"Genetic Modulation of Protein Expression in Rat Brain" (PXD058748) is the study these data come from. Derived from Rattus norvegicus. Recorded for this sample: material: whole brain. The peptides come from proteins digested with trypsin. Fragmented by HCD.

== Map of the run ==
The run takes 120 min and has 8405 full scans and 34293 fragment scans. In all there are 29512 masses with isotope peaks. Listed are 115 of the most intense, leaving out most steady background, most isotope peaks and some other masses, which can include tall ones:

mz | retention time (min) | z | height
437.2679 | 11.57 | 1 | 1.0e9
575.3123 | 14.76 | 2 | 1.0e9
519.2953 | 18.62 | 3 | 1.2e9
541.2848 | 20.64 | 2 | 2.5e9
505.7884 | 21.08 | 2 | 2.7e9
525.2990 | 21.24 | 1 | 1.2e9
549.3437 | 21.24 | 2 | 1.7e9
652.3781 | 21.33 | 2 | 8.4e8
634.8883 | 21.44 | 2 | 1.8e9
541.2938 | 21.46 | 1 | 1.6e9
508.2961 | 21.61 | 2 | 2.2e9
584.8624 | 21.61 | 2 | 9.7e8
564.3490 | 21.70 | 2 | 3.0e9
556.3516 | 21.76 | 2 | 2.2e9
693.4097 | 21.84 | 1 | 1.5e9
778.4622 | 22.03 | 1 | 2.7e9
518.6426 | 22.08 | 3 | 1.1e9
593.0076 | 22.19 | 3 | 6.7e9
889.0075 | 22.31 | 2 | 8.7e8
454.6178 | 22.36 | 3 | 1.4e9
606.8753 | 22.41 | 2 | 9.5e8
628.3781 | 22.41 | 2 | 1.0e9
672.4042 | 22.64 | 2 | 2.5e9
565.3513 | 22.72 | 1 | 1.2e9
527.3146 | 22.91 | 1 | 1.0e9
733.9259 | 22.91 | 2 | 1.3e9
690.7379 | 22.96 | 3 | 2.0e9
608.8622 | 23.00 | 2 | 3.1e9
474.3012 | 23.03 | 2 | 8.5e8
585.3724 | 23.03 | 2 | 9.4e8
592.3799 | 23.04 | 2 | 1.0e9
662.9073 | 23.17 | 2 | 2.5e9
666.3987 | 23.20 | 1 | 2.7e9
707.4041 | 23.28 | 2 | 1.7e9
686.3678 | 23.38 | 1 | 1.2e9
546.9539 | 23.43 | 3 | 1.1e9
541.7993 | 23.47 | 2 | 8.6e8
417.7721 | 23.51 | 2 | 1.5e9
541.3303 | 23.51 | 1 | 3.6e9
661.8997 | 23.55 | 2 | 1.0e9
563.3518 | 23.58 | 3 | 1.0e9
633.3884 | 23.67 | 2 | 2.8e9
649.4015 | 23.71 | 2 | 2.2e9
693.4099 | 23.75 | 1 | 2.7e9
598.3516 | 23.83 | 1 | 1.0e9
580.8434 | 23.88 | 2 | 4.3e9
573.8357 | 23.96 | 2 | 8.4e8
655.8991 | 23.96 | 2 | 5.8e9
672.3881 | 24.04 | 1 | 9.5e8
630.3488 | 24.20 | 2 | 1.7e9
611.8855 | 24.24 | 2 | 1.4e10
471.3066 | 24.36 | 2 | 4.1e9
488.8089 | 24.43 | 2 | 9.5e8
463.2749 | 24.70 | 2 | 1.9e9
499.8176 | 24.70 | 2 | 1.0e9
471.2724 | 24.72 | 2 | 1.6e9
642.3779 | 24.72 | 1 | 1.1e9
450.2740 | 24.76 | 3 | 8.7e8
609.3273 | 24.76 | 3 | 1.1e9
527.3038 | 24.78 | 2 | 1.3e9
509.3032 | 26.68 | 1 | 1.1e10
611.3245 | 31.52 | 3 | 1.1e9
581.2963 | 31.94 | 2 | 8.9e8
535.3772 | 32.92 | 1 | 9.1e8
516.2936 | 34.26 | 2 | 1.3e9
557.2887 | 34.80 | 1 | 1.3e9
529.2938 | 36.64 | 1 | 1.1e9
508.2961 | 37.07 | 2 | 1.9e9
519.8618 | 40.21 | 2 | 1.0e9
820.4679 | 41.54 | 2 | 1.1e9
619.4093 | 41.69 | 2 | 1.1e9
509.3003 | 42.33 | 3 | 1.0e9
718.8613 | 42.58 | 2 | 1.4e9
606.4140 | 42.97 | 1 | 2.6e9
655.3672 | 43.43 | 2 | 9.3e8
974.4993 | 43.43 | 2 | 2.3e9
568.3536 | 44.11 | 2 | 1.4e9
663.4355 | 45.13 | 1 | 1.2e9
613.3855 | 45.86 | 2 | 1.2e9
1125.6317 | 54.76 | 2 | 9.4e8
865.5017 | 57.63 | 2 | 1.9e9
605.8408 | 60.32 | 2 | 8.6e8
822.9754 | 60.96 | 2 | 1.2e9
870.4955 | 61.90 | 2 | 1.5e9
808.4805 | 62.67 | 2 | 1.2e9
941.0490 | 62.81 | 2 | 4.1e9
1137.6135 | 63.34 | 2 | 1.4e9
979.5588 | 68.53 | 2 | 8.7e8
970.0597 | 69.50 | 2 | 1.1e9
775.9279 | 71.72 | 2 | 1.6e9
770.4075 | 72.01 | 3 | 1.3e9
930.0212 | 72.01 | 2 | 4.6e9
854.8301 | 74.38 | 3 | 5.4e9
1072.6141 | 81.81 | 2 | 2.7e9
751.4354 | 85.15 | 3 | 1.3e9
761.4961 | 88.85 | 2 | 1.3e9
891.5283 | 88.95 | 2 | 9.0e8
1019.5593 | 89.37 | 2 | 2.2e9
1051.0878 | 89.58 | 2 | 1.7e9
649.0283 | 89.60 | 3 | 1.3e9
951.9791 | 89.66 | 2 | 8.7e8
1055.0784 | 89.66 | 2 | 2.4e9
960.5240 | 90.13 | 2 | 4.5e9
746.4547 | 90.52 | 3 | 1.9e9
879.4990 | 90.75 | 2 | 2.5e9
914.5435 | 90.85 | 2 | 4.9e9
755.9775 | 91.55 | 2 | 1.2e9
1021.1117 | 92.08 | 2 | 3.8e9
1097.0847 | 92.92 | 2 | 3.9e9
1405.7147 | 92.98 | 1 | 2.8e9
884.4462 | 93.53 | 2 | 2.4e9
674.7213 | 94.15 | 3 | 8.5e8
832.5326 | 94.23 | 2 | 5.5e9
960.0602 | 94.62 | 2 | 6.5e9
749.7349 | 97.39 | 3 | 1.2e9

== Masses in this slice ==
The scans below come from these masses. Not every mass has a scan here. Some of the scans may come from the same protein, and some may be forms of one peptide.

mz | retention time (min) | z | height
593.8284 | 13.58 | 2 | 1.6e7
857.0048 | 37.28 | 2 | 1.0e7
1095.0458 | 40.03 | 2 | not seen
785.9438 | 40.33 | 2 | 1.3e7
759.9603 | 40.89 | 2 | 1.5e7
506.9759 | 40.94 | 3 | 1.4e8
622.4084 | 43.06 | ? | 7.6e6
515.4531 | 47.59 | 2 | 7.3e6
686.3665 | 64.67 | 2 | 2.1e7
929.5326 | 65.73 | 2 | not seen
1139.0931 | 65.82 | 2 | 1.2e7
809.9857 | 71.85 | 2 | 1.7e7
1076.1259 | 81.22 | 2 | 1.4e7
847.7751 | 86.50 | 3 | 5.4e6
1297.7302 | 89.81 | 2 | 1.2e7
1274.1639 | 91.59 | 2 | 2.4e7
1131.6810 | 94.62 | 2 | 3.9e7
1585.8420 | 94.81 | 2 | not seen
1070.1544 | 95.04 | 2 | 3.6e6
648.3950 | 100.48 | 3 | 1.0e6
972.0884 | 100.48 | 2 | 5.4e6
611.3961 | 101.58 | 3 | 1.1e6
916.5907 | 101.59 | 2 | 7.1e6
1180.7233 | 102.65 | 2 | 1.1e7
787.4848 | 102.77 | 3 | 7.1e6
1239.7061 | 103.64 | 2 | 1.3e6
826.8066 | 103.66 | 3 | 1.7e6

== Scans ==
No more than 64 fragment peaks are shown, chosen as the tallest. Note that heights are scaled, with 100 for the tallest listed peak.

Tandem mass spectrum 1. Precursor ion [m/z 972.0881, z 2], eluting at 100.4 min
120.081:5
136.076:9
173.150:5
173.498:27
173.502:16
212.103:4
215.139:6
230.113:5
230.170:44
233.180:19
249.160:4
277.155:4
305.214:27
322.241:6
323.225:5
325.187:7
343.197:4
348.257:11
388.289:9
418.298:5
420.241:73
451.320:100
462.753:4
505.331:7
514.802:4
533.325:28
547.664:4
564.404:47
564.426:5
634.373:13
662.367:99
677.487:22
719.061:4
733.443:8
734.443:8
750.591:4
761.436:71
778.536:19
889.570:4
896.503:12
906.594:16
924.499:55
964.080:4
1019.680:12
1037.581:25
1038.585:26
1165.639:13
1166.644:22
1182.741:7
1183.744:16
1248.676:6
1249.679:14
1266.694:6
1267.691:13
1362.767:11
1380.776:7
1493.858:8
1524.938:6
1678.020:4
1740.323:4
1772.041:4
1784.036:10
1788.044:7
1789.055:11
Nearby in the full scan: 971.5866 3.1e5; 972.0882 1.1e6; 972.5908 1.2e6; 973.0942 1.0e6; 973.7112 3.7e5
ID: [TMTpro]-DLEVYLQTLLK[TMTpro]
Est. probability: 99%
Fragment matches: {"imm(Y)": 136.08, "QT-18 internal": 212.10, "TL internal": 215.14, "QT internal": 230.11, "YL-28 internal": 249.16, "YL internal": 277.16, "tag ion": 305.21, "LQT-18 internal": 325.19, "LQT internal": 343.20, "b1": 420.24, "y1": 451.32, "a2": 505.33, "b2": 533.33, "y2": 564.40, "a3": 634.37, "b3": 662.37, "y3": 677.49, "a4": 733.44, "b4": 761.44, "y4": 778.54, "y5-17": 889.57, "a5": 896.50, "y5": 906.59, "b5": 924.50, "y6": 1019.68, "b6": 1037.58, "b6 isotope": 1038.59, "b7": 1165.64, "y7": 1182.74, "b8-18": 1248.68, "b8": 1266.69}

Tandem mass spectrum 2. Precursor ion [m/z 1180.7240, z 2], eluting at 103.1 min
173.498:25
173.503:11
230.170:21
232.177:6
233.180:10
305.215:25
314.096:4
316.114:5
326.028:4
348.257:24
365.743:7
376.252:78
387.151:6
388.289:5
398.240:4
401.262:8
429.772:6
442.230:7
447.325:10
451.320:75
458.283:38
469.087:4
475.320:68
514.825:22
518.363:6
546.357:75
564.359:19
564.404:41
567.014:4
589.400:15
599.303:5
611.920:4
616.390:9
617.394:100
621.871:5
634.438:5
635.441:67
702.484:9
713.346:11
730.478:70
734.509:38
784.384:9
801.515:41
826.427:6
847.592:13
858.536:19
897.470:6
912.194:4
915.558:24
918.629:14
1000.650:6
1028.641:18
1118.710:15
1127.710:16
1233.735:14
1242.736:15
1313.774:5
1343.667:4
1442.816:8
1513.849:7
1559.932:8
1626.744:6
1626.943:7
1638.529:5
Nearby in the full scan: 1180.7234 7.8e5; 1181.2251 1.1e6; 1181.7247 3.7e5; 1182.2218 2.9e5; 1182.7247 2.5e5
ID: [TMTpro]-AVAAIAGGLVDAEALVALK[TMTpro]
Est. probability: 99%
Fragment matches: {"tag ion": 305.22, "DAE internal": 316.11, "a1": 348.26, "b1": 376.25, "DAEA internal": 387.15, "a2": 447.33, "y1": 451.32, "b2": 475.32, "a3": 518.36, "b3": 546.36, "y2": 564.40, "a4": 589.40, "b4": 617.39, "y3": 635.44, "a5": 702.48, "b5": 730.48, "y4": 734.51, "b6": 801.52, "y5": 847.59, "b7": 858.54, "b8": 915.56, "y6": 918.63, "a9": 1000.65, "b9": 1028.64, "y8": 1118.71, "b10": 1127.71, "y9": 1233.74, "b11": 1242.74, "b12": 1313.77, "b13": 1442.82, "b14": 1513.85, "y13": 1559.93, "b15": 1626.94}

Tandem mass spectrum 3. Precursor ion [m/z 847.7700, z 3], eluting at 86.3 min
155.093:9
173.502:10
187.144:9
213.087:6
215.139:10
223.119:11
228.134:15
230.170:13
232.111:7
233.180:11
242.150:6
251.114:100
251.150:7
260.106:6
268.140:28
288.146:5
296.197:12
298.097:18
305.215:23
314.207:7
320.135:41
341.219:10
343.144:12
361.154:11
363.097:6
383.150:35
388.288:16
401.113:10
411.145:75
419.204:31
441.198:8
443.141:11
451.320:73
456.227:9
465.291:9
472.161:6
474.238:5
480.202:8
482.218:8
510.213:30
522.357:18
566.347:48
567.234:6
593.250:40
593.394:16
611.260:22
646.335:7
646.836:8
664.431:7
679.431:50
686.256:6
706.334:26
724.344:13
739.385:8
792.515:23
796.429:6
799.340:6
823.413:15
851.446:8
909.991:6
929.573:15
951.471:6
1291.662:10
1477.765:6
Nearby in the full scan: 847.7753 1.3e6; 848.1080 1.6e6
ID: [Acetyl]-AHC[Carbamidomethyl]VTLVQLSVSC[Carbamidomethyl]DHLIDK[TMTpro]
Est. probability: 90%
Fragment matches: {"TL-28 internal": 187.14, "TL internal": 215.14, "a2": 223.12, "VQ internal": 228.13, "C[Carbamidomethyl]V-28 internal": 232.11, "QL internal": 242.15, "b2": 251.11, "HL internal": 251.15, "C[Carbamidomethyl]V internal": 260.11, "VTL-18 internal": 296.20, "HC[Carbamidomethyl] internal": 298.10, "tag ion": 305.22, "VTL internal": 314.21, "LVQ internal": 341.22, "C[Carbamidomethyl]VT-18 internal": 343.14, "C[Carbamidomethyl]VT internal": 361.15, "SC[Carbamidomethyl]D internal": 363.10, "a3": 383.15, "b3": 411.15, "y1": 451.32, "y5^2": 465.29, "C[Carbamidomethyl]VTL internal": 474.24, "a4": 482.22, "b4": 510.21, "y2": 566.35, "b5-18": 593.25, "b5": 611.26, "y8^2": 646.34, "y8^2 isotope": 646.84, "y3": 679.43, "b6-18": 706.33, "b6": 724.34, "y10^2": 739.39, "y4": 792.52, "b7": 823.41, "y12-17^2": 851.45, "y5": 929.57, "b8": 951.47, "y8": 1291.66, "y10": 1477.77}

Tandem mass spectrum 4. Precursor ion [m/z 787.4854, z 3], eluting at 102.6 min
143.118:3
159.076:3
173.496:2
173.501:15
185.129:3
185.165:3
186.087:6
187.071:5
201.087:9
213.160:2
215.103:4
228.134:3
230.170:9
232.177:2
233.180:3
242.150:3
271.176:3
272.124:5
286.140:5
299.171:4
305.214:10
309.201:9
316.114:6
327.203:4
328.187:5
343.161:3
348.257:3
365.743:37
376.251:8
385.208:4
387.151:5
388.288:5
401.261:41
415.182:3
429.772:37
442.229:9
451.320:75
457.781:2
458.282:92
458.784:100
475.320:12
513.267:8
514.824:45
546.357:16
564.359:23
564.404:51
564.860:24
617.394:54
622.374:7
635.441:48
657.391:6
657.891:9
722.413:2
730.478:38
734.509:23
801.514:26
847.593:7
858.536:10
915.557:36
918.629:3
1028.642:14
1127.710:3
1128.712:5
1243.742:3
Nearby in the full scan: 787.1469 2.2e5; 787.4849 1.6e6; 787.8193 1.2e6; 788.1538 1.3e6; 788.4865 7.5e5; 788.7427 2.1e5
The same neutral mass as scan 2, at another charge. Recurring here: that scan's b9, b10, y1, y2, y3, y4, y5 and y6.
ID: [TMTpro]-AVAAIAGGLVDAEALVALK[TMTpro]
Est. probability: 99%
Fragment matches: {"DA-28 internal": 159.08, "AI internal": 185.13, "LV-28 internal": 185.17, "AGG internal": 186.09, "DA internal": 187.07, "AE internal": 201.09, "LV internal": 213.16, "VD internal": 215.10, "GGL internal": 228.13, "VAA internal": 242.15, "AEA internal": 272.12, "VDA internal": 286.14, "IAGG internal": 299.17, "tag ion": 305.21, "DAE internal": 316.11, "AAIA internal": 327.20, "LVD internal": 328.19, "a1": 348.26, "b1": 376.25, "GLVD internal": 385.21, "DAEA internal": 387.15, "VDAE internal": 415.18, "y1": 451.32, "b2": 475.32, "b3": 546.36, "y2": 564.40, "b4": 617.39, "y3": 635.44, "b5": 730.48, "y4": 734.51, "b6": 801.51, "y5": 847.59, "b7": 858.54, "b8": 915.56, "y6": 918.63, "b9": 1028.64, "b10": 1127.71}

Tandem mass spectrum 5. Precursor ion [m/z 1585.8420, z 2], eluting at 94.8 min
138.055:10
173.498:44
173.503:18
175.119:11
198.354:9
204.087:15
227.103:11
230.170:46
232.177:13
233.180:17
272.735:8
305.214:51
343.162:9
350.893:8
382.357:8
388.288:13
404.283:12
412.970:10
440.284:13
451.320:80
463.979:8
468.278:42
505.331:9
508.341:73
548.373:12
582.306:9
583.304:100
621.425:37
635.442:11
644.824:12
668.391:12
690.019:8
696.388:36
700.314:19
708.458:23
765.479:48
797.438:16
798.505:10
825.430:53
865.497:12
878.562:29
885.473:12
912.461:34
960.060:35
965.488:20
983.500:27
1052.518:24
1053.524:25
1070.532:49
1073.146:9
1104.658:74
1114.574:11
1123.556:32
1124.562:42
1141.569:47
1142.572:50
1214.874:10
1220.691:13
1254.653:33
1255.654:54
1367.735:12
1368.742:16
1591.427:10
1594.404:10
ID: [TMTpro]-YDLESASAILPSSALEDPELGSLGK[TMTpro]
Est. probability: 90%
Fragment matches: {"PE internal": 227.10, "tag ion": 305.21, "PSSA internal": 343.16, "a1": 440.28, "y1": 451.32, "b1": 468.28, "y2": 508.34, "b2": 583.30, "y3": 621.43, "a3": 668.39, "b3": 696.39, "y4": 708.46, "y5": 765.48, "a4": 797.44, "b4": 825.43, "y6": 878.56, "b5": 912.46, "b6-18": 965.49, "b6": 983.50, "b7-18": 1052.52, "b7-18 isotope": 1053.52, "b7": 1070.53, "y8": 1104.66, "b8-18": 1123.56, "b8-18 isotope": 1124.56, "b8": 1141.57, "b8 isotope": 1142.57, "b9": 1254.65, "b10": 1367.74, "b10 isotope": 1368.74}

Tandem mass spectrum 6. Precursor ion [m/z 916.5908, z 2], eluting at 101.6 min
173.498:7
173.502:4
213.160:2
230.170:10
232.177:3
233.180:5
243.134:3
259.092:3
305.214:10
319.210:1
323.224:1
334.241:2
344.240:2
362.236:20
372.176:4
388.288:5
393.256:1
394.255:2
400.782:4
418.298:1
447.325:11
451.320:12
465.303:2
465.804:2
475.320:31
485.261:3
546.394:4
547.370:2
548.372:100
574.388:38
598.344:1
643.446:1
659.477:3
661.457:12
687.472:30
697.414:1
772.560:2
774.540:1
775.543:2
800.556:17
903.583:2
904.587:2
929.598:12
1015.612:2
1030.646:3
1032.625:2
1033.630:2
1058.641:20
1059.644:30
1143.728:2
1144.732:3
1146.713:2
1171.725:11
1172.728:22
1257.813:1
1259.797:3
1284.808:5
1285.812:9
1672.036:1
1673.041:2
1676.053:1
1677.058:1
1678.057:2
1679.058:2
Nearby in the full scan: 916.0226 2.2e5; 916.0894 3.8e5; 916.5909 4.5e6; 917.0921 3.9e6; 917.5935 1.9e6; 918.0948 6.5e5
ID: [TMTpro]-GIVLLEELLPK[TMTpro]
Est. probability: 99%
Fragment matches: {"IV internal": 213.16, "LE internal": 243.13, "EE internal": 259.09, "tag ion": 305.21, "a1": 334.24, "b1": 362.24, "LEE internal": 372.18, "a2": 447.33, "y1": 451.32, "b2": 475.32, "LLEE internal": 485.26, "a3": 546.39, "y2": 548.37, "b3": 574.39, "y3-18": 643.45, "a4": 659.48, "y3": 661.46, "b4": 687.47, "a5": 772.56, "y4": 774.54, "b5": 800.56, "y5": 903.58, "b6": 929.60, "a7": 1030.65, "y6": 1032.63, "y6 isotope": 1033.63, "b7": 1058.64, "a8": 1143.73, "a8 isotope": 1144.73, "b8": 1171.73, "b9": 1284.81}

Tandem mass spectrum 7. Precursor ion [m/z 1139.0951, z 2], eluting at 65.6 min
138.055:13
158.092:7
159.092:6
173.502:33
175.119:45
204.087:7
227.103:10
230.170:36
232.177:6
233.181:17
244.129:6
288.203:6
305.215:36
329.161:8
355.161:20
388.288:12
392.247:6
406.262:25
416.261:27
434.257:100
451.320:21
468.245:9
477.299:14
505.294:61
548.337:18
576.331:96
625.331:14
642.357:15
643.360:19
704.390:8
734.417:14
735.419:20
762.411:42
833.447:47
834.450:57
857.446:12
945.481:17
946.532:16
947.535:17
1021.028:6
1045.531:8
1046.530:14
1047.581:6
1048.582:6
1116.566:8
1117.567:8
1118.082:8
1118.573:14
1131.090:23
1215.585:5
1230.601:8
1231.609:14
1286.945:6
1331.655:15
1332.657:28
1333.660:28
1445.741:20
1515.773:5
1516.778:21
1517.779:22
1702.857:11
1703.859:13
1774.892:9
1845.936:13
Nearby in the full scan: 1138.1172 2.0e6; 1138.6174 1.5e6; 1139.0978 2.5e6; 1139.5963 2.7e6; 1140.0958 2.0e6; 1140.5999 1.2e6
ID: [TMTpro]-EAAWAITNATSGGTPEQIR
Est. probability: 99%
Fragment matches: {"y1-17": 158.09, "imm(W)": 159.09, "y1": 175.12, "PE internal": 227.10, "y2": 288.20, "tag ion": 305.22, "AAW internal": 329.16, "PEQ internal": 355.16, "a1": 406.26, "y3": 416.26, "b1": 434.26, "PEQI internal": 468.25, "a2": 477.30, "b2": 505.29, "a3": 548.34, "b3": 576.33, "y5-17": 625.33, "y5": 642.36, "a4": 734.42, "b4": 762.41, "b5": 833.45, "y8": 857.45, "b6": 946.53, "b6 isotope": 947.54, "y10": 1045.53, "b7": 1047.58, "b7 isotope": 1048.58, "y11": 1116.57, "y11 isotope": 1117.57, "y12": 1230.60, "y13": 1331.66, "y15": 1515.77, "b13-18": 1516.78, "b13-18 isotope": 1517.78}

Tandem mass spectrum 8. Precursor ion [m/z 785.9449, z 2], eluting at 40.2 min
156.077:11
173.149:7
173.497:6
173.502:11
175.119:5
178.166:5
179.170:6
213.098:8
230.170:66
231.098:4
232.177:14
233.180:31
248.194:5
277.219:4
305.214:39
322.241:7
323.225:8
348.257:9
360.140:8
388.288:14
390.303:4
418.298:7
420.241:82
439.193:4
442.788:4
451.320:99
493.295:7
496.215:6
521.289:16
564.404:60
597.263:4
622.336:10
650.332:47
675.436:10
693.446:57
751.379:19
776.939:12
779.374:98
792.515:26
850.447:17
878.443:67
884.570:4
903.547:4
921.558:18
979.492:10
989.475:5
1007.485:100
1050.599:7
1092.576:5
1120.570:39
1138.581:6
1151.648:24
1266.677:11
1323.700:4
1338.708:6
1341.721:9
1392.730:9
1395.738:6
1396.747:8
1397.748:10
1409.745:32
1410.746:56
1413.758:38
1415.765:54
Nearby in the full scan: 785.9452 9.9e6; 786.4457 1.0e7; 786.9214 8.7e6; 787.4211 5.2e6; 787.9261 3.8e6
ID: [TMTpro]-DTEEVELK[TMTpro]
Est. probability: 99%
Fragment matches: {"TE internal": 231.10, "tag ion": 305.21, "TEE internal": 360.14, "b1": 420.24, "y1": 451.32, "a2": 493.30, "b2": 521.29, "y2": 564.40, "a3": 622.34, "b3": 650.33, "y3-18": 675.44, "y3": 693.45, "a4": 751.38, "parent-18^2": 776.94, "b4": 779.37, "y4": 792.52, "a5": 850.45, "b5": 878.44, "y5-18": 903.55, "y5": 921.56, "a6": 979.49, "b6-18": 989.48, "b6": 1007.49, "y6": 1050.60, "a7": 1092.58, "b7": 1120.57, "y7": 1151.65}

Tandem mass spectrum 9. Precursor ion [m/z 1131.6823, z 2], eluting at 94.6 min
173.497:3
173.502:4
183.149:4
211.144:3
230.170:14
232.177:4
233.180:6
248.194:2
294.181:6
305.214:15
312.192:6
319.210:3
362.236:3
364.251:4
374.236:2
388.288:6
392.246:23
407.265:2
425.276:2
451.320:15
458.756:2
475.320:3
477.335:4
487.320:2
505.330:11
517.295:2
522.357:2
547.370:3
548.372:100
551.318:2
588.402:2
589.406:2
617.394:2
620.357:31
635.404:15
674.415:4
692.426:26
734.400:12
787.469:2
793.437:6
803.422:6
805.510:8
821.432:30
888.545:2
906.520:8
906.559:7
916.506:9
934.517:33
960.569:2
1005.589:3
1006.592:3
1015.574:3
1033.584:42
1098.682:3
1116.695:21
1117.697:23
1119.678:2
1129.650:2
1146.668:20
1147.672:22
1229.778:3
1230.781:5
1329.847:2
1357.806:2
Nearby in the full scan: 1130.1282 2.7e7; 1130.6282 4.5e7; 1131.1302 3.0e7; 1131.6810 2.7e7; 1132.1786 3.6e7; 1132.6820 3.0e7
ID: [TMTpro]-SIDNSIVLPLTLGSPK[TMTpro]
Est. probability: 99%
Fragment matches: {"LP-28 internal": 183.15, "LP internal": 211.14, "PLT-18 internal": 294.18, "tag ion": 305.21, "PLT internal": 312.19, "a1": 364.25, "b1": 392.25, "LPLT internal": 425.28, "y1": 451.32, "a2": 477.34, "b2-18": 487.32, "b2": 505.33, "y2": 548.37, "y3-18": 617.39, "b3": 620.36, "y3": 635.40, "y4-18": 674.42, "y4": 692.43, "b4": 734.40, "a5": 793.44, "b5-18": 803.42, "y5": 805.51, "b5": 821.43, "y6-18": 888.55, "a6": 906.52, "y6": 906.56, "b6-18": 916.51, "b6": 934.52, "a7": 1005.59, "a7 isotope": 1006.59, "b7-18": 1015.57, "b7": 1033.58, "y8-18": 1098.68, "y8": 1116.70, "y8 isotope": 1117.70, "b8-17": 1129.65, "b8": 1146.67, "b8 isotope": 1147.67, "y9": 1229.78, "y9 isotope": 1230.78}

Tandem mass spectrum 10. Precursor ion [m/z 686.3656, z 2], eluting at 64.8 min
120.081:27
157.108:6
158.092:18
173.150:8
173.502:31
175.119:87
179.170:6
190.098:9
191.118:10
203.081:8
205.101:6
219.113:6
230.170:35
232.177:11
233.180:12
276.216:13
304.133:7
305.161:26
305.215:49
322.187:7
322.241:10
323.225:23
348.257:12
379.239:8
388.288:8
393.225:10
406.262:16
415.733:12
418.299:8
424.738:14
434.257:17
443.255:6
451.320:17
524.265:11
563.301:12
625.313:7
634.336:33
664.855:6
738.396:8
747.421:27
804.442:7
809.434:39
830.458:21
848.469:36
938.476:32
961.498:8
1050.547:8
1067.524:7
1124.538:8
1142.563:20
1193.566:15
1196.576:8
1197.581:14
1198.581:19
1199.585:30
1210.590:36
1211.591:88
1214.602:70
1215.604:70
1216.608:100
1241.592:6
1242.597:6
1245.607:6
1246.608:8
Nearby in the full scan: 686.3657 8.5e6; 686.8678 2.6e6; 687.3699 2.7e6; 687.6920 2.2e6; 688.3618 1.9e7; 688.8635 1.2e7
ID: [TMTpro]-EEALTMAFR
Est. probability: 99%
Fragment matches: {"imm(F)": 120.08, "y1-18": 157.11, "y1-17": 158.09, "y1": 175.12, "TMA internal": 304.13, "y2-17": 305.16, "tag ion": 305.22, "y2": 322.19, "y3": 393.23, "a1": 406.26, "b1": 434.26, "y4": 524.27, "b2": 563.30, "y5": 625.31, "b3": 634.34, "y6": 738.40, "b4": 747.42, "y7": 809.43, "b5-18": 830.46, "b5": 848.47, "y8": 938.48, "b6-18": 961.50, "b7": 1050.55}

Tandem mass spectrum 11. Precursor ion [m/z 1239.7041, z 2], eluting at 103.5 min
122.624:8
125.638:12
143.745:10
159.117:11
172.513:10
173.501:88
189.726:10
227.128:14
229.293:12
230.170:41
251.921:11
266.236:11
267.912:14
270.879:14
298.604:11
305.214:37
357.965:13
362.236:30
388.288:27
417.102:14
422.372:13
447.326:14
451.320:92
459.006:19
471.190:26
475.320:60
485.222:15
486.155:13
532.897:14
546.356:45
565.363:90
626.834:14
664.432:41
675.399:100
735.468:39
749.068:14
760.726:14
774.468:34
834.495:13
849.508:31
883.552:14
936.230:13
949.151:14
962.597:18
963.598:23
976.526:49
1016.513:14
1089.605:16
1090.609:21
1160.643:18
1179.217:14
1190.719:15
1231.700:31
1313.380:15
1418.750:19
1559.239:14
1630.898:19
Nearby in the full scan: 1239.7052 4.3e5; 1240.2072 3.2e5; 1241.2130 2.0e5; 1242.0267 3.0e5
ID: [TMTpro]-GLAEVSDIAEQVLNAVNK[TMTpro]
Est. probability: 99%
Fragment matches: {"tag ion": 305.21, "b1": 362.24, "a2": 447.33, "y1": 451.32, "b2": 475.32, "b3": 546.36, "y2": 565.36, "y3": 664.43, "b4": 675.40, "y4": 735.47, "b5": 774.47, "y5": 849.51, "y6": 962.60, "b7": 976.53, "b8": 1089.61, "b8 isotope": 1090.61, "b9": 1160.64}

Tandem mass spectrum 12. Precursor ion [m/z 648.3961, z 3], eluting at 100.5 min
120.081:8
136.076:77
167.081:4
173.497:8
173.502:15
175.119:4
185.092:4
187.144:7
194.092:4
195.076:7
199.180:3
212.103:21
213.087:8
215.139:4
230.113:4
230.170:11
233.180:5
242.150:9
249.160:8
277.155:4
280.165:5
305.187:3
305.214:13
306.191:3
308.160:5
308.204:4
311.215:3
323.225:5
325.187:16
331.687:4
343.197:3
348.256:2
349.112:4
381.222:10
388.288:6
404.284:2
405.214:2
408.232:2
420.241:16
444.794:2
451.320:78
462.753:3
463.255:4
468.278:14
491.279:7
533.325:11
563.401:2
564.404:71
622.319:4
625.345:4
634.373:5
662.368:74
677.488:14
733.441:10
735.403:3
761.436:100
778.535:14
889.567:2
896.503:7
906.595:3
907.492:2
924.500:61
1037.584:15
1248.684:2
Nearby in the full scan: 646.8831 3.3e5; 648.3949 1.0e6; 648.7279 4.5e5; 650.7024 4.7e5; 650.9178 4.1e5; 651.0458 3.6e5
The same neutral mass as scan 1, at another charge and at about the same time. Shared peaks include that scan's b4, b5, b6, y1, y2, y3, y4 and y5.
ID: [TMTpro]-DLEVYLQTLLK[TMTpro]
Est. probability: 99%
Fragment matches: {"imm(Y)": 136.08, "TL-28 internal": 187.14, "QT-18 internal": 212.10, "TL internal": 215.14, "QT internal": 230.11, "LQ internal": 242.15, "YL-28 internal": 249.16, "YL internal": 277.16, "tag ion": 305.21, "LQT-18 internal": 325.19, "LQT internal": 343.20, "YLQ internal": 405.21, "b1": 420.24, "y5-18^2": 444.79, "y1": 451.32, "b2": 533.33, "y2": 564.40, "a3": 634.37, "b3": 662.37, "y3": 677.49, "a4": 733.44, "b4": 761.44, "y4": 778.54, "y5-17": 889.57, "a5": 896.50, "y5": 906.60, "b5": 924.50, "b6": 1037.58, "b8-18": 1248.68}

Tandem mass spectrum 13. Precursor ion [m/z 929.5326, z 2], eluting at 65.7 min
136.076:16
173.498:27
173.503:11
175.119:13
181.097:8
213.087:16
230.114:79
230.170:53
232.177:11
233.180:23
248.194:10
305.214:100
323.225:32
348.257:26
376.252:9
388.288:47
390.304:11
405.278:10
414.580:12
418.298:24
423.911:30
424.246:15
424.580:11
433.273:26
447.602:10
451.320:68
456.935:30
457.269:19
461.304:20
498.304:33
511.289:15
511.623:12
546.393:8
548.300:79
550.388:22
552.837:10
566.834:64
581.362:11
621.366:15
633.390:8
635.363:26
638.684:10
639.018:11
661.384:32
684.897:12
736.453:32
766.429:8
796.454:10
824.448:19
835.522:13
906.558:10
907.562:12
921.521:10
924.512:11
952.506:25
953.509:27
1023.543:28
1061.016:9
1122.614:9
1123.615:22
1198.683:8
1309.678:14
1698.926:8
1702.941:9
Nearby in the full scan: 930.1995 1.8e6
ID: [TMTpro]-QDIYQAVGEVK[TMTpro]
Est. probability: 99%
Fragment matches: {"imm(Y)": 136.08, "tag ion": 305.21, "a1": 405.28, "b1": 433.27, "y1": 451.32, "b2": 548.30, "y2": 550.39, "a3": 633.39, "b3": 661.38, "y4": 736.45, "a4": 796.45, "b4": 824.45, "y5": 835.52, "y6": 906.56, "y6 isotope": 907.56, "a5": 924.51, "b5": 952.51, "b5 isotope": 953.51, "b6": 1023.54, "b7": 1122.61}

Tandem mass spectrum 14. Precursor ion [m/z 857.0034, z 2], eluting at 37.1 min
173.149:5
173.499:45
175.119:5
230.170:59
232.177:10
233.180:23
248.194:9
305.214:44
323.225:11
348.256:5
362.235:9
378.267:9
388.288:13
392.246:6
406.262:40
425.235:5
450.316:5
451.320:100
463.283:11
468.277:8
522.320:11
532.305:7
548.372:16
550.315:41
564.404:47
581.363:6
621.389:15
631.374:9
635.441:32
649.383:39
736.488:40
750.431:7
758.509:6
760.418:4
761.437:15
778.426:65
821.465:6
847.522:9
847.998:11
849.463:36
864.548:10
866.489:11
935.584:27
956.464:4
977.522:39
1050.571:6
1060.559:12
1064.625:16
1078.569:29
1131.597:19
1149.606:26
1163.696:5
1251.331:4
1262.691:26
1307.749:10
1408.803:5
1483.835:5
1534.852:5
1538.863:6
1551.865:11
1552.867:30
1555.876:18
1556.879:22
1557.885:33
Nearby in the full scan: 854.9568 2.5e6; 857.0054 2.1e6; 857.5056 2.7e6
ID: [TMTpro]-TGSVEAQTALK[TMTpro]
Est. probability: 99%
Fragment matches: {"tag ion": 305.21, "a1": 378.27, "b1": 406.26, "y1": 451.32, "b2": 463.28, "a3": 522.32, "b3-18": 532.31, "b3": 550.32, "y2": 564.40, "a4": 621.39, "b4-18": 631.37, "y3": 635.44, "b4": 649.38, "y4": 736.49, "a5": 750.43, "b5-18": 760.42, "b5": 778.43, "a6": 821.47, "y5-17": 847.52, "parent-18^2": 848.00, "b6": 849.46, "y5": 864.55, "y6": 935.58, "b7": 977.52, "a8": 1050.57, "b8-18": 1060.56, "y7": 1064.63, "b8": 1078.57, "b9-18": 1131.60, "b9": 1149.61, "y8": 1163.70, "b10": 1262.69, "y10": 1307.75}

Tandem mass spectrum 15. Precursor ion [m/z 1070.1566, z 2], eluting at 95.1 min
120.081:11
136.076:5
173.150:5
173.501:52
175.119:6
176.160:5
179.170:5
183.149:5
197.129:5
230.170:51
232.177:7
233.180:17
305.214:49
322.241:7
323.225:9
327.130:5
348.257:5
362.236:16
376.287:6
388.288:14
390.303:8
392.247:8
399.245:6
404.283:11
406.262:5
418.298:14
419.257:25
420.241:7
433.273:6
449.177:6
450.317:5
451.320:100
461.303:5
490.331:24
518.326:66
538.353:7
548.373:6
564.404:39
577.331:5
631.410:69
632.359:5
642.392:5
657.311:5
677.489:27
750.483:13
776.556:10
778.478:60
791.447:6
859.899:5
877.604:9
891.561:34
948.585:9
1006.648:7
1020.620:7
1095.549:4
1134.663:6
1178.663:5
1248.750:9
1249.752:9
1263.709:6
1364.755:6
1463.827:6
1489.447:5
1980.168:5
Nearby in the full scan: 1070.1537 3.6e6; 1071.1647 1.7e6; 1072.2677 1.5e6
ID: [TMTpro]-GGVLFIGANETVLLK[TMTpro]
Est. probability: 99%
Fragment matches: {"imm(F)": 120.08, "tag ion": 305.21, "b1": 362.24, "b2": 419.26, "y1": 451.32, "a3": 490.33, "b3": 518.33, "y2": 564.40, "b4": 631.41, "y3": 677.49, "a5": 750.48, "y4": 776.56, "b5": 778.48, "y5": 877.60, "b6": 891.56, "b7": 948.59, "y6": 1006.65, "y9": 1248.75, "y9 isotope": 1249.75}

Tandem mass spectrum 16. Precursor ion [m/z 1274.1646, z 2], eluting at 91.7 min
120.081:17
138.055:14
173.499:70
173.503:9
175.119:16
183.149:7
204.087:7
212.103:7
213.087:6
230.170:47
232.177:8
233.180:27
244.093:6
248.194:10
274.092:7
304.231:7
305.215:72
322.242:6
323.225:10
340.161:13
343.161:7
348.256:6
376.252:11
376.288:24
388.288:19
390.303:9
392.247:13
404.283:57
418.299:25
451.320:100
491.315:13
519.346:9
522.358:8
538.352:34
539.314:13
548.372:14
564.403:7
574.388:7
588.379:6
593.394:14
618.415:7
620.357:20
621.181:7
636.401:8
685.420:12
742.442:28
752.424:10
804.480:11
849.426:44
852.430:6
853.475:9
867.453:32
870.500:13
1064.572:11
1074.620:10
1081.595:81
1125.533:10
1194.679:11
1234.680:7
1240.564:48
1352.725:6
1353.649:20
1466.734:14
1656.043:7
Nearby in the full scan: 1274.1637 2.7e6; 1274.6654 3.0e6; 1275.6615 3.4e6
ID: [TMTpro]-VSENDFEDLLPNQGFSK[TMTpro]
Est. probability: 99%
Fragment matches: {"imm(F)": 120.08, "PN internal": 212.10, "EN internal": 244.09, "tag ion": 305.22, "PNQ internal": 340.16, "a1": 376.29, "b1": 404.28, "y1": 451.32, "b2": 491.32, "y2": 538.35, "b3": 620.36, "y3": 685.42, "y4": 742.44, "b5": 849.43, "y5-17": 853.48, "y5": 870.50, "y7-17": 1064.57, "y7": 1081.60, "b7": 1125.53, "y8": 1194.68, "b8": 1240.56, "b9": 1353.65, "b10": 1466.73}

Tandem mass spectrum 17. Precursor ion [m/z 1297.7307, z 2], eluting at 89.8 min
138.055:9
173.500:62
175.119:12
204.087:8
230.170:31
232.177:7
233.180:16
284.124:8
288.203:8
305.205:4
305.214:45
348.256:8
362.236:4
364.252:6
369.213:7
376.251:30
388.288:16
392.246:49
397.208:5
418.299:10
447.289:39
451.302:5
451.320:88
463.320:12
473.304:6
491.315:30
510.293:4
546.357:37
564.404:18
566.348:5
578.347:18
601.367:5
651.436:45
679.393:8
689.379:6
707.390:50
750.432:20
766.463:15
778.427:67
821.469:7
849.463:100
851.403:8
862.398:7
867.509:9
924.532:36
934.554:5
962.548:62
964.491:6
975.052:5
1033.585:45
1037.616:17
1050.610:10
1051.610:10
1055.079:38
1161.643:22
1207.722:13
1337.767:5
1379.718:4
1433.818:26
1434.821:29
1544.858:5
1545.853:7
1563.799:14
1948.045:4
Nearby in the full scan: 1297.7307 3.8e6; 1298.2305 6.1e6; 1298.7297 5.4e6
ID: [TMTpro]-SVSEAALAQPEGLLGTDSLK[TMTpro]
Est. probability: 99%
Fragment matches: {"PEG internal": 284.12, "tag ion": 305.21, "a1": 364.25, "b1": 392.25, "PEGL internal": 397.21, "y1": 451.32, "a2": 463.32, "b2-18": 473.30, "b2": 491.32, "PEGLL internal": 510.29, "y2": 564.40, "b3": 578.35, "y3": 651.44, "a4": 679.39, "b4-18": 689.38, "b4": 707.39, "a5": 750.43, "y4": 766.46, "b5": 778.43, "a6": 821.47, "b6": 849.46, "y5": 867.51, "y6": 924.53, "a7": 934.55, "b7": 962.55, "b8": 1033.59, "y7": 1037.62, "b9": 1161.64, "y9": 1207.72, "y11": 1433.82, "y11 isotope": 1434.82, "y12-17": 1544.86, "y12-17 isotope": 1545.85}

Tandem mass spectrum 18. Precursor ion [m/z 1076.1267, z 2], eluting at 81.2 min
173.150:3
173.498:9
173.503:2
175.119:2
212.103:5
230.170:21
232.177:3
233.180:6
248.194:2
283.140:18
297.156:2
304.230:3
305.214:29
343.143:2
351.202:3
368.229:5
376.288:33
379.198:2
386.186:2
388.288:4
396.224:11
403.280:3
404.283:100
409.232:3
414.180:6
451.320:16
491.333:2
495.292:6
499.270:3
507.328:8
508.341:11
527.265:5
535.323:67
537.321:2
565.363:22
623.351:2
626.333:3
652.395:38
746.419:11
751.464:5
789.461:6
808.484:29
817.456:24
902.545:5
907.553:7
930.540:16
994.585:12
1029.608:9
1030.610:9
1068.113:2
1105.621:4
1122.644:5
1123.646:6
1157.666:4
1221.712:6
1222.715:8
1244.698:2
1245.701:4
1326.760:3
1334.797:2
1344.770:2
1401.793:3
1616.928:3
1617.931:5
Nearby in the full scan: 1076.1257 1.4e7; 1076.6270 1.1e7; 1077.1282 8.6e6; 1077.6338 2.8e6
ID: [TMTpro]-VMPNAIVQSVGVSGGK[TMTpro]
Est. probability: 99%
Fragment matches: {"PN internal": 212.10, "PNA internal": 283.14, "tag ion": 305.21, "MPN internal": 343.14, "a1": 376.29, "PNAI internal": 396.22, "b1": 404.28, "MPNA internal": 414.18, "y1": 451.32, "PNAIV internal": 495.29, "a2": 507.33, "y2": 508.34, "b2": 535.32, "y3": 565.36, "PNAIVQ internal": 623.35, "y4": 652.40, "b4": 746.42, "y5": 751.46, "a5": 789.46, "y6": 808.48, "b5": 817.46, "a6": 902.55, "y7": 907.55, "b6": 930.54, "y8": 994.59, "b7": 1029.61, "b7 isotope": 1030.61, "y9-17": 1105.62, "y9": 1122.64, "y9 isotope": 1123.65, "b8": 1157.67, "y10": 1221.71, "y10 isotope": 1222.72, "b9": 1244.70, "y11": 1334.80, "y14": 1616.93, "y14 isotope": 1617.93}

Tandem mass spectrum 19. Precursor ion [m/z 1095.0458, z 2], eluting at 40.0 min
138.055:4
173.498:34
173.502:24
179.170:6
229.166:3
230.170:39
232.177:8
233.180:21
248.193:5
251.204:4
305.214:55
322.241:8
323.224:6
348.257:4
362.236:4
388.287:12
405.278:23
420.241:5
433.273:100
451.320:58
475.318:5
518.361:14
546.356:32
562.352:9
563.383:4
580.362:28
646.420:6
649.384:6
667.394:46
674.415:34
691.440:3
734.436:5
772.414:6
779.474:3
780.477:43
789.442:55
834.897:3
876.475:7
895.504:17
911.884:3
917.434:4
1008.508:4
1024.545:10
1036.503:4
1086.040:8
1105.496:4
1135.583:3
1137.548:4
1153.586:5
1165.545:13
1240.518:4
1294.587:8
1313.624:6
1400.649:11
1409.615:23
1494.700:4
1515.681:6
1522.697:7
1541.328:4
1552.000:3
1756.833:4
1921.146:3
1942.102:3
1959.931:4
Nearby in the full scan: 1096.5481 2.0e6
ID: [TMTpro]-QLQDSC[Carbamidomethyl]EEDLSEK[TMTpro]
Est. probability: 99%
Fragment matches: {"tag ion": 305.21, "a1": 405.28, "b1": 433.27, "y1": 451.32, "a2": 518.36, "b2": 546.36, "y2-18": 562.35, "y2": 580.36, "a3": 646.42, "y3-18": 649.38, "y3": 667.39, "b3": 674.42, "b4-17": 772.41, "y4": 780.48, "b4": 789.44, "b5": 876.48, "y5": 895.50, "a6": 1008.51, "y6": 1024.55, "b6": 1036.50, "parent-18^2": 1086.04, "y7-18": 1135.58, "a7": 1137.55, "y7": 1153.59, "b7": 1165.55, "b8": 1294.59, "y8": 1313.62, "y9": 1400.65, "b9": 1409.62, "a10": 1494.70, "y10": 1515.68, "b10": 1522.70, "y12": 1756.83}

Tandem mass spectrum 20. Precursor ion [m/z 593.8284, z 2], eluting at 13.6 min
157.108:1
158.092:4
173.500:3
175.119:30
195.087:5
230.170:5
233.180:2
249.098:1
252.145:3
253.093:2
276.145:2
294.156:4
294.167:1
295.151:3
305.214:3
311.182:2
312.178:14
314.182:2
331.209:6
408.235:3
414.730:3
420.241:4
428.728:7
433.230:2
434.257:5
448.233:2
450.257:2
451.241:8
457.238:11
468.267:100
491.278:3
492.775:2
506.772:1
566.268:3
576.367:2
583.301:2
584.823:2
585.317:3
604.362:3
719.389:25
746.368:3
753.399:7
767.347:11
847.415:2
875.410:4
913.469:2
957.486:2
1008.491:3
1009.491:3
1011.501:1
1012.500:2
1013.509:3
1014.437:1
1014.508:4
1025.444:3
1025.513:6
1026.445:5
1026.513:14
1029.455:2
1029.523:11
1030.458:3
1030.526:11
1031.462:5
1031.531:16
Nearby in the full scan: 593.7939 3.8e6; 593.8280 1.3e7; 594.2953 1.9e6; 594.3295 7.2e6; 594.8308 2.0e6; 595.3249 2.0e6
ID: [TMTpro]-EGIDHGVR
Est. probability: 99%
Fragment matches: {"y1-18": 157.11, "y1-17": 158.09, "y1": 175.12, "HG internal": 195.09, "DH internal": 253.09, "HGV internal": 294.16, "tag ion": 305.21, "y3-17": 314.18, "y3": 331.21, "b5^2": 428.73, "b1": 434.26, "b6-18^2": 448.23, "y4-18": 450.26, "y4-17": 451.24, "b6^2": 457.24, "y4": 468.27, "b2": 491.28, "b7^2": 506.77, "y5-17": 566.27, "a3": 576.37, "parent-18^2": 584.82, "parent-17^2": 585.32, "b3": 604.36, "b4": 719.39, "y7": 753.40, "b6": 913.47}

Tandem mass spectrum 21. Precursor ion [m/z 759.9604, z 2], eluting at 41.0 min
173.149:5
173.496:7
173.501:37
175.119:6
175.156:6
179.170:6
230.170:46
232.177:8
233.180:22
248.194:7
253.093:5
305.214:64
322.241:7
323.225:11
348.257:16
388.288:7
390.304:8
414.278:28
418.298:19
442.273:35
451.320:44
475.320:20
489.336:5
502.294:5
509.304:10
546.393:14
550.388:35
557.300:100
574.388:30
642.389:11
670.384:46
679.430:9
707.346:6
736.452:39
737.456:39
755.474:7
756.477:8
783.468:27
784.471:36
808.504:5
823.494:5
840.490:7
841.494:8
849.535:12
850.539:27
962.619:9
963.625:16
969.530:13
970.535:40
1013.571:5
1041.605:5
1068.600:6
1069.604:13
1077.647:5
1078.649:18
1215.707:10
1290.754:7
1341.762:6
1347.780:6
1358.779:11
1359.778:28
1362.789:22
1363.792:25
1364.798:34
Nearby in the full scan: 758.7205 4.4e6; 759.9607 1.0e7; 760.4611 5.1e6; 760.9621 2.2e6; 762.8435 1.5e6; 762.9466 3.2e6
ID: [TMTpro]-HDIIGEVK[TMTpro]
Est. probability: 99%
Fragment matches: {"tag ion": 305.21, "a1": 414.28, "b1": 442.27, "y1": 451.32, "y2": 550.39, "b2": 557.30, "a3": 642.39, "b3": 670.38, "y3": 679.43, "y4": 736.45, "a4": 755.47, "b4": 783.47, "b5": 840.49, "y5": 849.54, "y6": 962.62, "b6": 969.53, "b7": 1068.60, "y7": 1077.65}

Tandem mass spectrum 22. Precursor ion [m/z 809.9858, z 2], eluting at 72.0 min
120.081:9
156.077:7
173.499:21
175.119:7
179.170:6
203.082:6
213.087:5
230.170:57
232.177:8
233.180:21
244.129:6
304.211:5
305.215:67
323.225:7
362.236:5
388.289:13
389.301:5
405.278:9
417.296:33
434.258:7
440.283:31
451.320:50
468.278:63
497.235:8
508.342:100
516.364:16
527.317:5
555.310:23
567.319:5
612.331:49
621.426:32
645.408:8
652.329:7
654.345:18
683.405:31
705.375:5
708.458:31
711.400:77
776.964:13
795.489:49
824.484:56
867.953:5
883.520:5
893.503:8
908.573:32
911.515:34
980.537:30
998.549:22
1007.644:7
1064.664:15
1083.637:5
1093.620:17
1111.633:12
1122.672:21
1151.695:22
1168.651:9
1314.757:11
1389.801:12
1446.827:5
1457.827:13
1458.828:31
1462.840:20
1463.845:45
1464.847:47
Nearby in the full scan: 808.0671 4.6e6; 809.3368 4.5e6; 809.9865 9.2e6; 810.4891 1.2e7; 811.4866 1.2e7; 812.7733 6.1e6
ID: [TMTpro]-YSGVLSSIGK[TMTpro]
Est. probability: 99%
Fragment matches: {"SGV internal": 244.13, "tag ion": 305.22, "a1": 440.28, "y1": 451.32, "b1": 468.28, "y2": 508.34, "a2": 527.32, "b2": 555.31, "b3": 612.33, "y3": 621.43, "a4": 683.41, "y4": 708.46, "b4": 711.40, "y5": 795.49, "b5": 824.48, "a6": 883.52, "b6-18": 893.50, "y6": 908.57, "b6": 911.52, "b7-18": 980.54, "b7": 998.55, "y7": 1007.64, "y8": 1064.66, "a8": 1083.64, "b8-18": 1093.62, "b8": 1111.63, "y9": 1151.70, "b9": 1168.65}

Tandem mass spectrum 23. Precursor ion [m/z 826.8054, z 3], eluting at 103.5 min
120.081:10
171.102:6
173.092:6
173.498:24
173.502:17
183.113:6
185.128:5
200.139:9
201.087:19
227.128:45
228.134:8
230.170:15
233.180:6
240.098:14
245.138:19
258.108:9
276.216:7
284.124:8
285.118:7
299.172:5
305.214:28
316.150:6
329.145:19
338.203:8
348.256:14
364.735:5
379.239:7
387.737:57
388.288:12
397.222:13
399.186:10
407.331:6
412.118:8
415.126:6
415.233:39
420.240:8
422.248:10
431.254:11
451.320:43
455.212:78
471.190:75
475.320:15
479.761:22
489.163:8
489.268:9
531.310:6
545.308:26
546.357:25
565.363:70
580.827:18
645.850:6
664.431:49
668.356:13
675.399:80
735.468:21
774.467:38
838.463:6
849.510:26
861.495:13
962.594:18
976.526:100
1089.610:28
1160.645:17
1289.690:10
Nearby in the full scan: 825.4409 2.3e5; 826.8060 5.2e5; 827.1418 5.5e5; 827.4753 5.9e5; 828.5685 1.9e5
Same neutral mass as scan 11, at another charge and at about the same time. Shared peaks include that scan's b8, b9, y1, y2, y3, y4, y5 and y6.
ID: [TMTpro]-GLAEVSDIAEQVLNAVNK[TMTpro]
Est. probability: 99%
Fragment matches: {"AE-28 internal": 173.09, "LA internal": 185.13, "QV-28 internal": 200.14, "AE internal": 201.09, "QV internal": 228.13, "EQ-18 internal": 240.10, "EQ internal": 258.11, "LNA internal": 299.17, "tag ion": 305.21, "EVS internal": 316.15, "AEQ internal": 329.15, "y1": 451.32, "b2": 475.32, "b3": 546.36, "y2": 565.36, "y3": 664.43, "b4": 675.40, "y4": 735.47, "b5": 774.47, "y5": 849.51, "b6": 861.50, "y6": 962.59, "b7": 976.53, "b8": 1089.61, "b9": 1160.65, "b10": 1289.69}

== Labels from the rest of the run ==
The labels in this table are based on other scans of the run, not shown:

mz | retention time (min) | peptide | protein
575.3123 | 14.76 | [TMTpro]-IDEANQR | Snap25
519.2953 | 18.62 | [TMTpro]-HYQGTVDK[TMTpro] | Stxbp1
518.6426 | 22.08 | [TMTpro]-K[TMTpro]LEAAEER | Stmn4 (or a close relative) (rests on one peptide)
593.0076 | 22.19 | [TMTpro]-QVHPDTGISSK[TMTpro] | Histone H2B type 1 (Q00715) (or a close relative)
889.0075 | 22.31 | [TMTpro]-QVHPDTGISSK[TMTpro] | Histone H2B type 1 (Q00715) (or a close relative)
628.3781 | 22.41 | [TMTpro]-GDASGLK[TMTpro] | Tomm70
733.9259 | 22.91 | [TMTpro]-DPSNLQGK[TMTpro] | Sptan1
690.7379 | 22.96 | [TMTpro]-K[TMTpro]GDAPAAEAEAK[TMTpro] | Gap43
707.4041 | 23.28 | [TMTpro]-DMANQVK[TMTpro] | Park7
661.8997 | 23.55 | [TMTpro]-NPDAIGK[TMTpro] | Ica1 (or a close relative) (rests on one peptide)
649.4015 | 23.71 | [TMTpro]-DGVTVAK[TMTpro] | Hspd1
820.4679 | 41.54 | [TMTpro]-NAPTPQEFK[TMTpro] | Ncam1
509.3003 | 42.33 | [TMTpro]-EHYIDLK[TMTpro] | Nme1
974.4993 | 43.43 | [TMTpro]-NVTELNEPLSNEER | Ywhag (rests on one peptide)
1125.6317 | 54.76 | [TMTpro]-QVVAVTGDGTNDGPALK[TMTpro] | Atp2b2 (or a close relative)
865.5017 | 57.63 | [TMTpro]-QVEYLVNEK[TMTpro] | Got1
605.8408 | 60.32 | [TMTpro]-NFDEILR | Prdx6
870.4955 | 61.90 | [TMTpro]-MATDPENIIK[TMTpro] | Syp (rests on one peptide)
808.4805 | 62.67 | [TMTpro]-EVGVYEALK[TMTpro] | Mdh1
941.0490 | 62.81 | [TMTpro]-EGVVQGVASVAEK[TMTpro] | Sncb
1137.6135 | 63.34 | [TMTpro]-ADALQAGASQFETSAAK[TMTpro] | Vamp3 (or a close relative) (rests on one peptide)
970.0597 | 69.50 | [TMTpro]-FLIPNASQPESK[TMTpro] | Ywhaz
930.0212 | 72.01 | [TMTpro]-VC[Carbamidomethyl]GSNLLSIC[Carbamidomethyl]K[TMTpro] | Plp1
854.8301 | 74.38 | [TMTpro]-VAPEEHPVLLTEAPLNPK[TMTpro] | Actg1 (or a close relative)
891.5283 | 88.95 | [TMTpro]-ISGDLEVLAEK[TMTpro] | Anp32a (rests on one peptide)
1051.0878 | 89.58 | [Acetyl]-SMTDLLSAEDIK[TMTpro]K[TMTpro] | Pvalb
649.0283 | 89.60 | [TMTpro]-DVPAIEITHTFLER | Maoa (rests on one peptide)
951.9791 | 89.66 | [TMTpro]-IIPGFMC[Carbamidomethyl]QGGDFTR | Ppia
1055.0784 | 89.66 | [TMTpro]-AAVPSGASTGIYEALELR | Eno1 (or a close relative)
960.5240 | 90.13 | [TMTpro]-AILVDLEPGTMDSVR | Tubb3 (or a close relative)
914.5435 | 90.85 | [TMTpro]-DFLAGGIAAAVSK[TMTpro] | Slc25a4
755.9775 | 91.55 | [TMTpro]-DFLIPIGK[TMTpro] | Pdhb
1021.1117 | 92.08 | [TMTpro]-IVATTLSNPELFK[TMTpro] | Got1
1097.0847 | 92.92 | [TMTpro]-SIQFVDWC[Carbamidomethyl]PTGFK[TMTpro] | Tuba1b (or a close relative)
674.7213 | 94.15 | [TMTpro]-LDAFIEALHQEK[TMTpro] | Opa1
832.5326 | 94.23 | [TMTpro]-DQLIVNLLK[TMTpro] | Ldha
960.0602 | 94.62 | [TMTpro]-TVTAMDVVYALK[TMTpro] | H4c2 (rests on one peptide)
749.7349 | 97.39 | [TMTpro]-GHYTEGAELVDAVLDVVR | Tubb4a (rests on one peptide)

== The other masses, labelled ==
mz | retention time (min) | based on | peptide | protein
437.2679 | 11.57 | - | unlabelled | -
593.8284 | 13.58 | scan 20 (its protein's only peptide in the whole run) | [TMTpro]-EGIDHGVR | Slc25a25 (rests on one peptide)
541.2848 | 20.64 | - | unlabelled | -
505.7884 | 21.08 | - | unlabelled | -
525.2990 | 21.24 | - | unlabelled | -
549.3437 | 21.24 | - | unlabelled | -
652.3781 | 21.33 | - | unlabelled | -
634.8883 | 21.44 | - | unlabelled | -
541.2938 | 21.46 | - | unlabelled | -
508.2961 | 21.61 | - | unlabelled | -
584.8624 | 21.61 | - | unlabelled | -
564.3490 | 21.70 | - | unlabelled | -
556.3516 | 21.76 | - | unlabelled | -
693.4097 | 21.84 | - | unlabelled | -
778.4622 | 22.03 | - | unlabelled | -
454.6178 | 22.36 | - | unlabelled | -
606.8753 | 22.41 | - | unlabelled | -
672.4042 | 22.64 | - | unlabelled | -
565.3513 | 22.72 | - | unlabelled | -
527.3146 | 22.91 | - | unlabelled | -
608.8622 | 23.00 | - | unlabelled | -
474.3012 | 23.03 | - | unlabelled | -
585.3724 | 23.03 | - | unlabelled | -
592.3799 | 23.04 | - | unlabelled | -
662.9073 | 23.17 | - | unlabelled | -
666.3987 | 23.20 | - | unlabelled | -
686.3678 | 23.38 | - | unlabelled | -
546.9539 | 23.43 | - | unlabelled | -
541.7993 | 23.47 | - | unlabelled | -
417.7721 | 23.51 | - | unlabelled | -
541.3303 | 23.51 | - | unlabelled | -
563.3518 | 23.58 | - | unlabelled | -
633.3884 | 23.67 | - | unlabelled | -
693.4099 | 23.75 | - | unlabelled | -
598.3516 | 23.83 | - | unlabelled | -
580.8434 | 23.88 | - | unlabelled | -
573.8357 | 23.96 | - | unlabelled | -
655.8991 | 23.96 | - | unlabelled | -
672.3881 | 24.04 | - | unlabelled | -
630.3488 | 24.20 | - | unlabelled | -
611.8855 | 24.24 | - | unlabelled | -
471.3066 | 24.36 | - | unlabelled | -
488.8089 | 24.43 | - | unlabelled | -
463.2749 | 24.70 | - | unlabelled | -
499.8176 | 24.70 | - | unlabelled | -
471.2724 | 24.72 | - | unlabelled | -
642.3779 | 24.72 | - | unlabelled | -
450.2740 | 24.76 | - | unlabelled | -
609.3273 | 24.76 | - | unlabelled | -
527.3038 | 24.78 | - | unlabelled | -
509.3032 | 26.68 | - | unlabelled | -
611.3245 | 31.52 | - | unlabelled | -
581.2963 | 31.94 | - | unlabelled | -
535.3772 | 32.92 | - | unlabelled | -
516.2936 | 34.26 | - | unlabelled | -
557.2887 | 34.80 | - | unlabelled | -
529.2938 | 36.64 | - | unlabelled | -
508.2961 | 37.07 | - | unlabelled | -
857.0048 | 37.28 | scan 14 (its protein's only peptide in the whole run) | [TMTpro]-TGSVEAQTALK[TMTpro] | Syt13 (rests on one peptide)
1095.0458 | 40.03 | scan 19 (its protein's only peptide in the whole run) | [TMTpro]-QLQDSC[Carbamidomethyl]EEDLSEK[TMTpro] | Ccdc85c (rests on one peptide)
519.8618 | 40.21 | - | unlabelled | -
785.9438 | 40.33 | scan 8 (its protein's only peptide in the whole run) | [TMTpro]-DTEEVELK[TMTpro] | Sec63 (rests on one peptide)
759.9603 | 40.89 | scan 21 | [TMTpro]-HDIIGEVK[TMTpro] | Syt2
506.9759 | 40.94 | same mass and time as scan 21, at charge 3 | [TMTpro]-HDIIGEVK[TMTpro] | Syt2
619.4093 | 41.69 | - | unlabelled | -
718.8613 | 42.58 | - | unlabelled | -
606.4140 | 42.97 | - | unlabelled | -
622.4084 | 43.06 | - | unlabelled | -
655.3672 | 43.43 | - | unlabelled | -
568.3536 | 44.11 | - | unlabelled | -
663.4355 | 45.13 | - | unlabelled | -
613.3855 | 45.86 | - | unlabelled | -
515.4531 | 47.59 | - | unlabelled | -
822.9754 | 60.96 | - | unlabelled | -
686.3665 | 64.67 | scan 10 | [TMTpro]-EEALTMAFR | Asap1
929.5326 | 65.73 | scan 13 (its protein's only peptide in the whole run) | [TMTpro]-QDIYQAVGEVK[TMTpro] | Kcnb2 (rests on one peptide)
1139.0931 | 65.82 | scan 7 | [TMTpro]-EAAWAITNATSGGTPEQIR | Kpna6
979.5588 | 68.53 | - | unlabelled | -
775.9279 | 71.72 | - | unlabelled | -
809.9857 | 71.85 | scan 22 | [TMTpro]-YSGVLSSIGK[TMTpro] | Mtch1
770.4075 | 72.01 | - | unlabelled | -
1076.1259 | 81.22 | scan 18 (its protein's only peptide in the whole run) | [TMTpro]-VMPNAIVQSVGVSGGK[TMTpro] | Aifm1 (rests on one peptide)
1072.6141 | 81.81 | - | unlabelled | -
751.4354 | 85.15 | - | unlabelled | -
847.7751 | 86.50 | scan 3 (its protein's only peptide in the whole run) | [Acetyl]-AHC[Carbamidomethyl]VTLVQLSVSC[Carbamidomethyl]DHLIDK[TMTpro] | Cpne1 (rests on one peptide)
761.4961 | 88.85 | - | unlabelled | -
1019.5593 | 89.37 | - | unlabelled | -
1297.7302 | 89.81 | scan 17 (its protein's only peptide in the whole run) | [TMTpro]-SVSEAALAQPEGLLGTDSLK[TMTpro] | Lipe (rests on one peptide)
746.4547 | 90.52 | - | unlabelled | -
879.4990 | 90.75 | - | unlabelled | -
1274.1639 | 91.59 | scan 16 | [TMTpro]-VSENDFEDLLPNQGFSK[TMTpro] | Gak
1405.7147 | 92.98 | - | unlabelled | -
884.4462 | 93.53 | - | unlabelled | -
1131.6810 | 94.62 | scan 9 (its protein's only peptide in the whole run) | [TMTpro]-SIDNSIVLPLTLGSPK[TMTpro] | Atp13a1 (rests on one peptide)
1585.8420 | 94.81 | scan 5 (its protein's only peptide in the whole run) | [TMTpro]-YDLESASAILPSSALEDPELGSLGK[TMTpro] | Rab11fip5 (rests on one peptide)
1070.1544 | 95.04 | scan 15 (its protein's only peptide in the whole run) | [TMTpro]-GGVLFIGANETVLLK[TMTpro] | Mpi (rests on one peptide)
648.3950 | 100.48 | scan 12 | [TMTpro]-DLEVYLQTLLK[TMTpro] | Nisch
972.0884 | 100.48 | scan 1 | [TMTpro]-DLEVYLQTLLK[TMTpro] | Nisch
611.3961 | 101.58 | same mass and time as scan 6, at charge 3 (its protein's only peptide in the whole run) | [TMTpro]-GIVLLEELLPK[TMTpro] | Fis1 (rests on one peptide)
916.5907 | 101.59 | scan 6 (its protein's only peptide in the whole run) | [TMTpro]-GIVLLEELLPK[TMTpro] | Fis1 (rests on one peptide)
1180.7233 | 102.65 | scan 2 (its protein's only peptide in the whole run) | [TMTpro]-AVAAIAGGLVDAEALVALK[TMTpro] | Ndufs1 (rests on one peptide)
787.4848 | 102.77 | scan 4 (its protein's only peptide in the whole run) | [TMTpro]-AVAAIAGGLVDAEALVALK[TMTpro] | Ndufs1 (rests on one peptide)
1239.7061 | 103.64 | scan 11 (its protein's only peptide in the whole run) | [TMTpro]-GLAEVSDIAEQVLNAVNK[TMTpro] | Scpep1 (rests on one peptide)
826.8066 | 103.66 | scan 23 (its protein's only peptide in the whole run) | [TMTpro]-GLAEVSDIAEQVLNAVNK[TMTpro] | Scpep1 (rests on one peptide)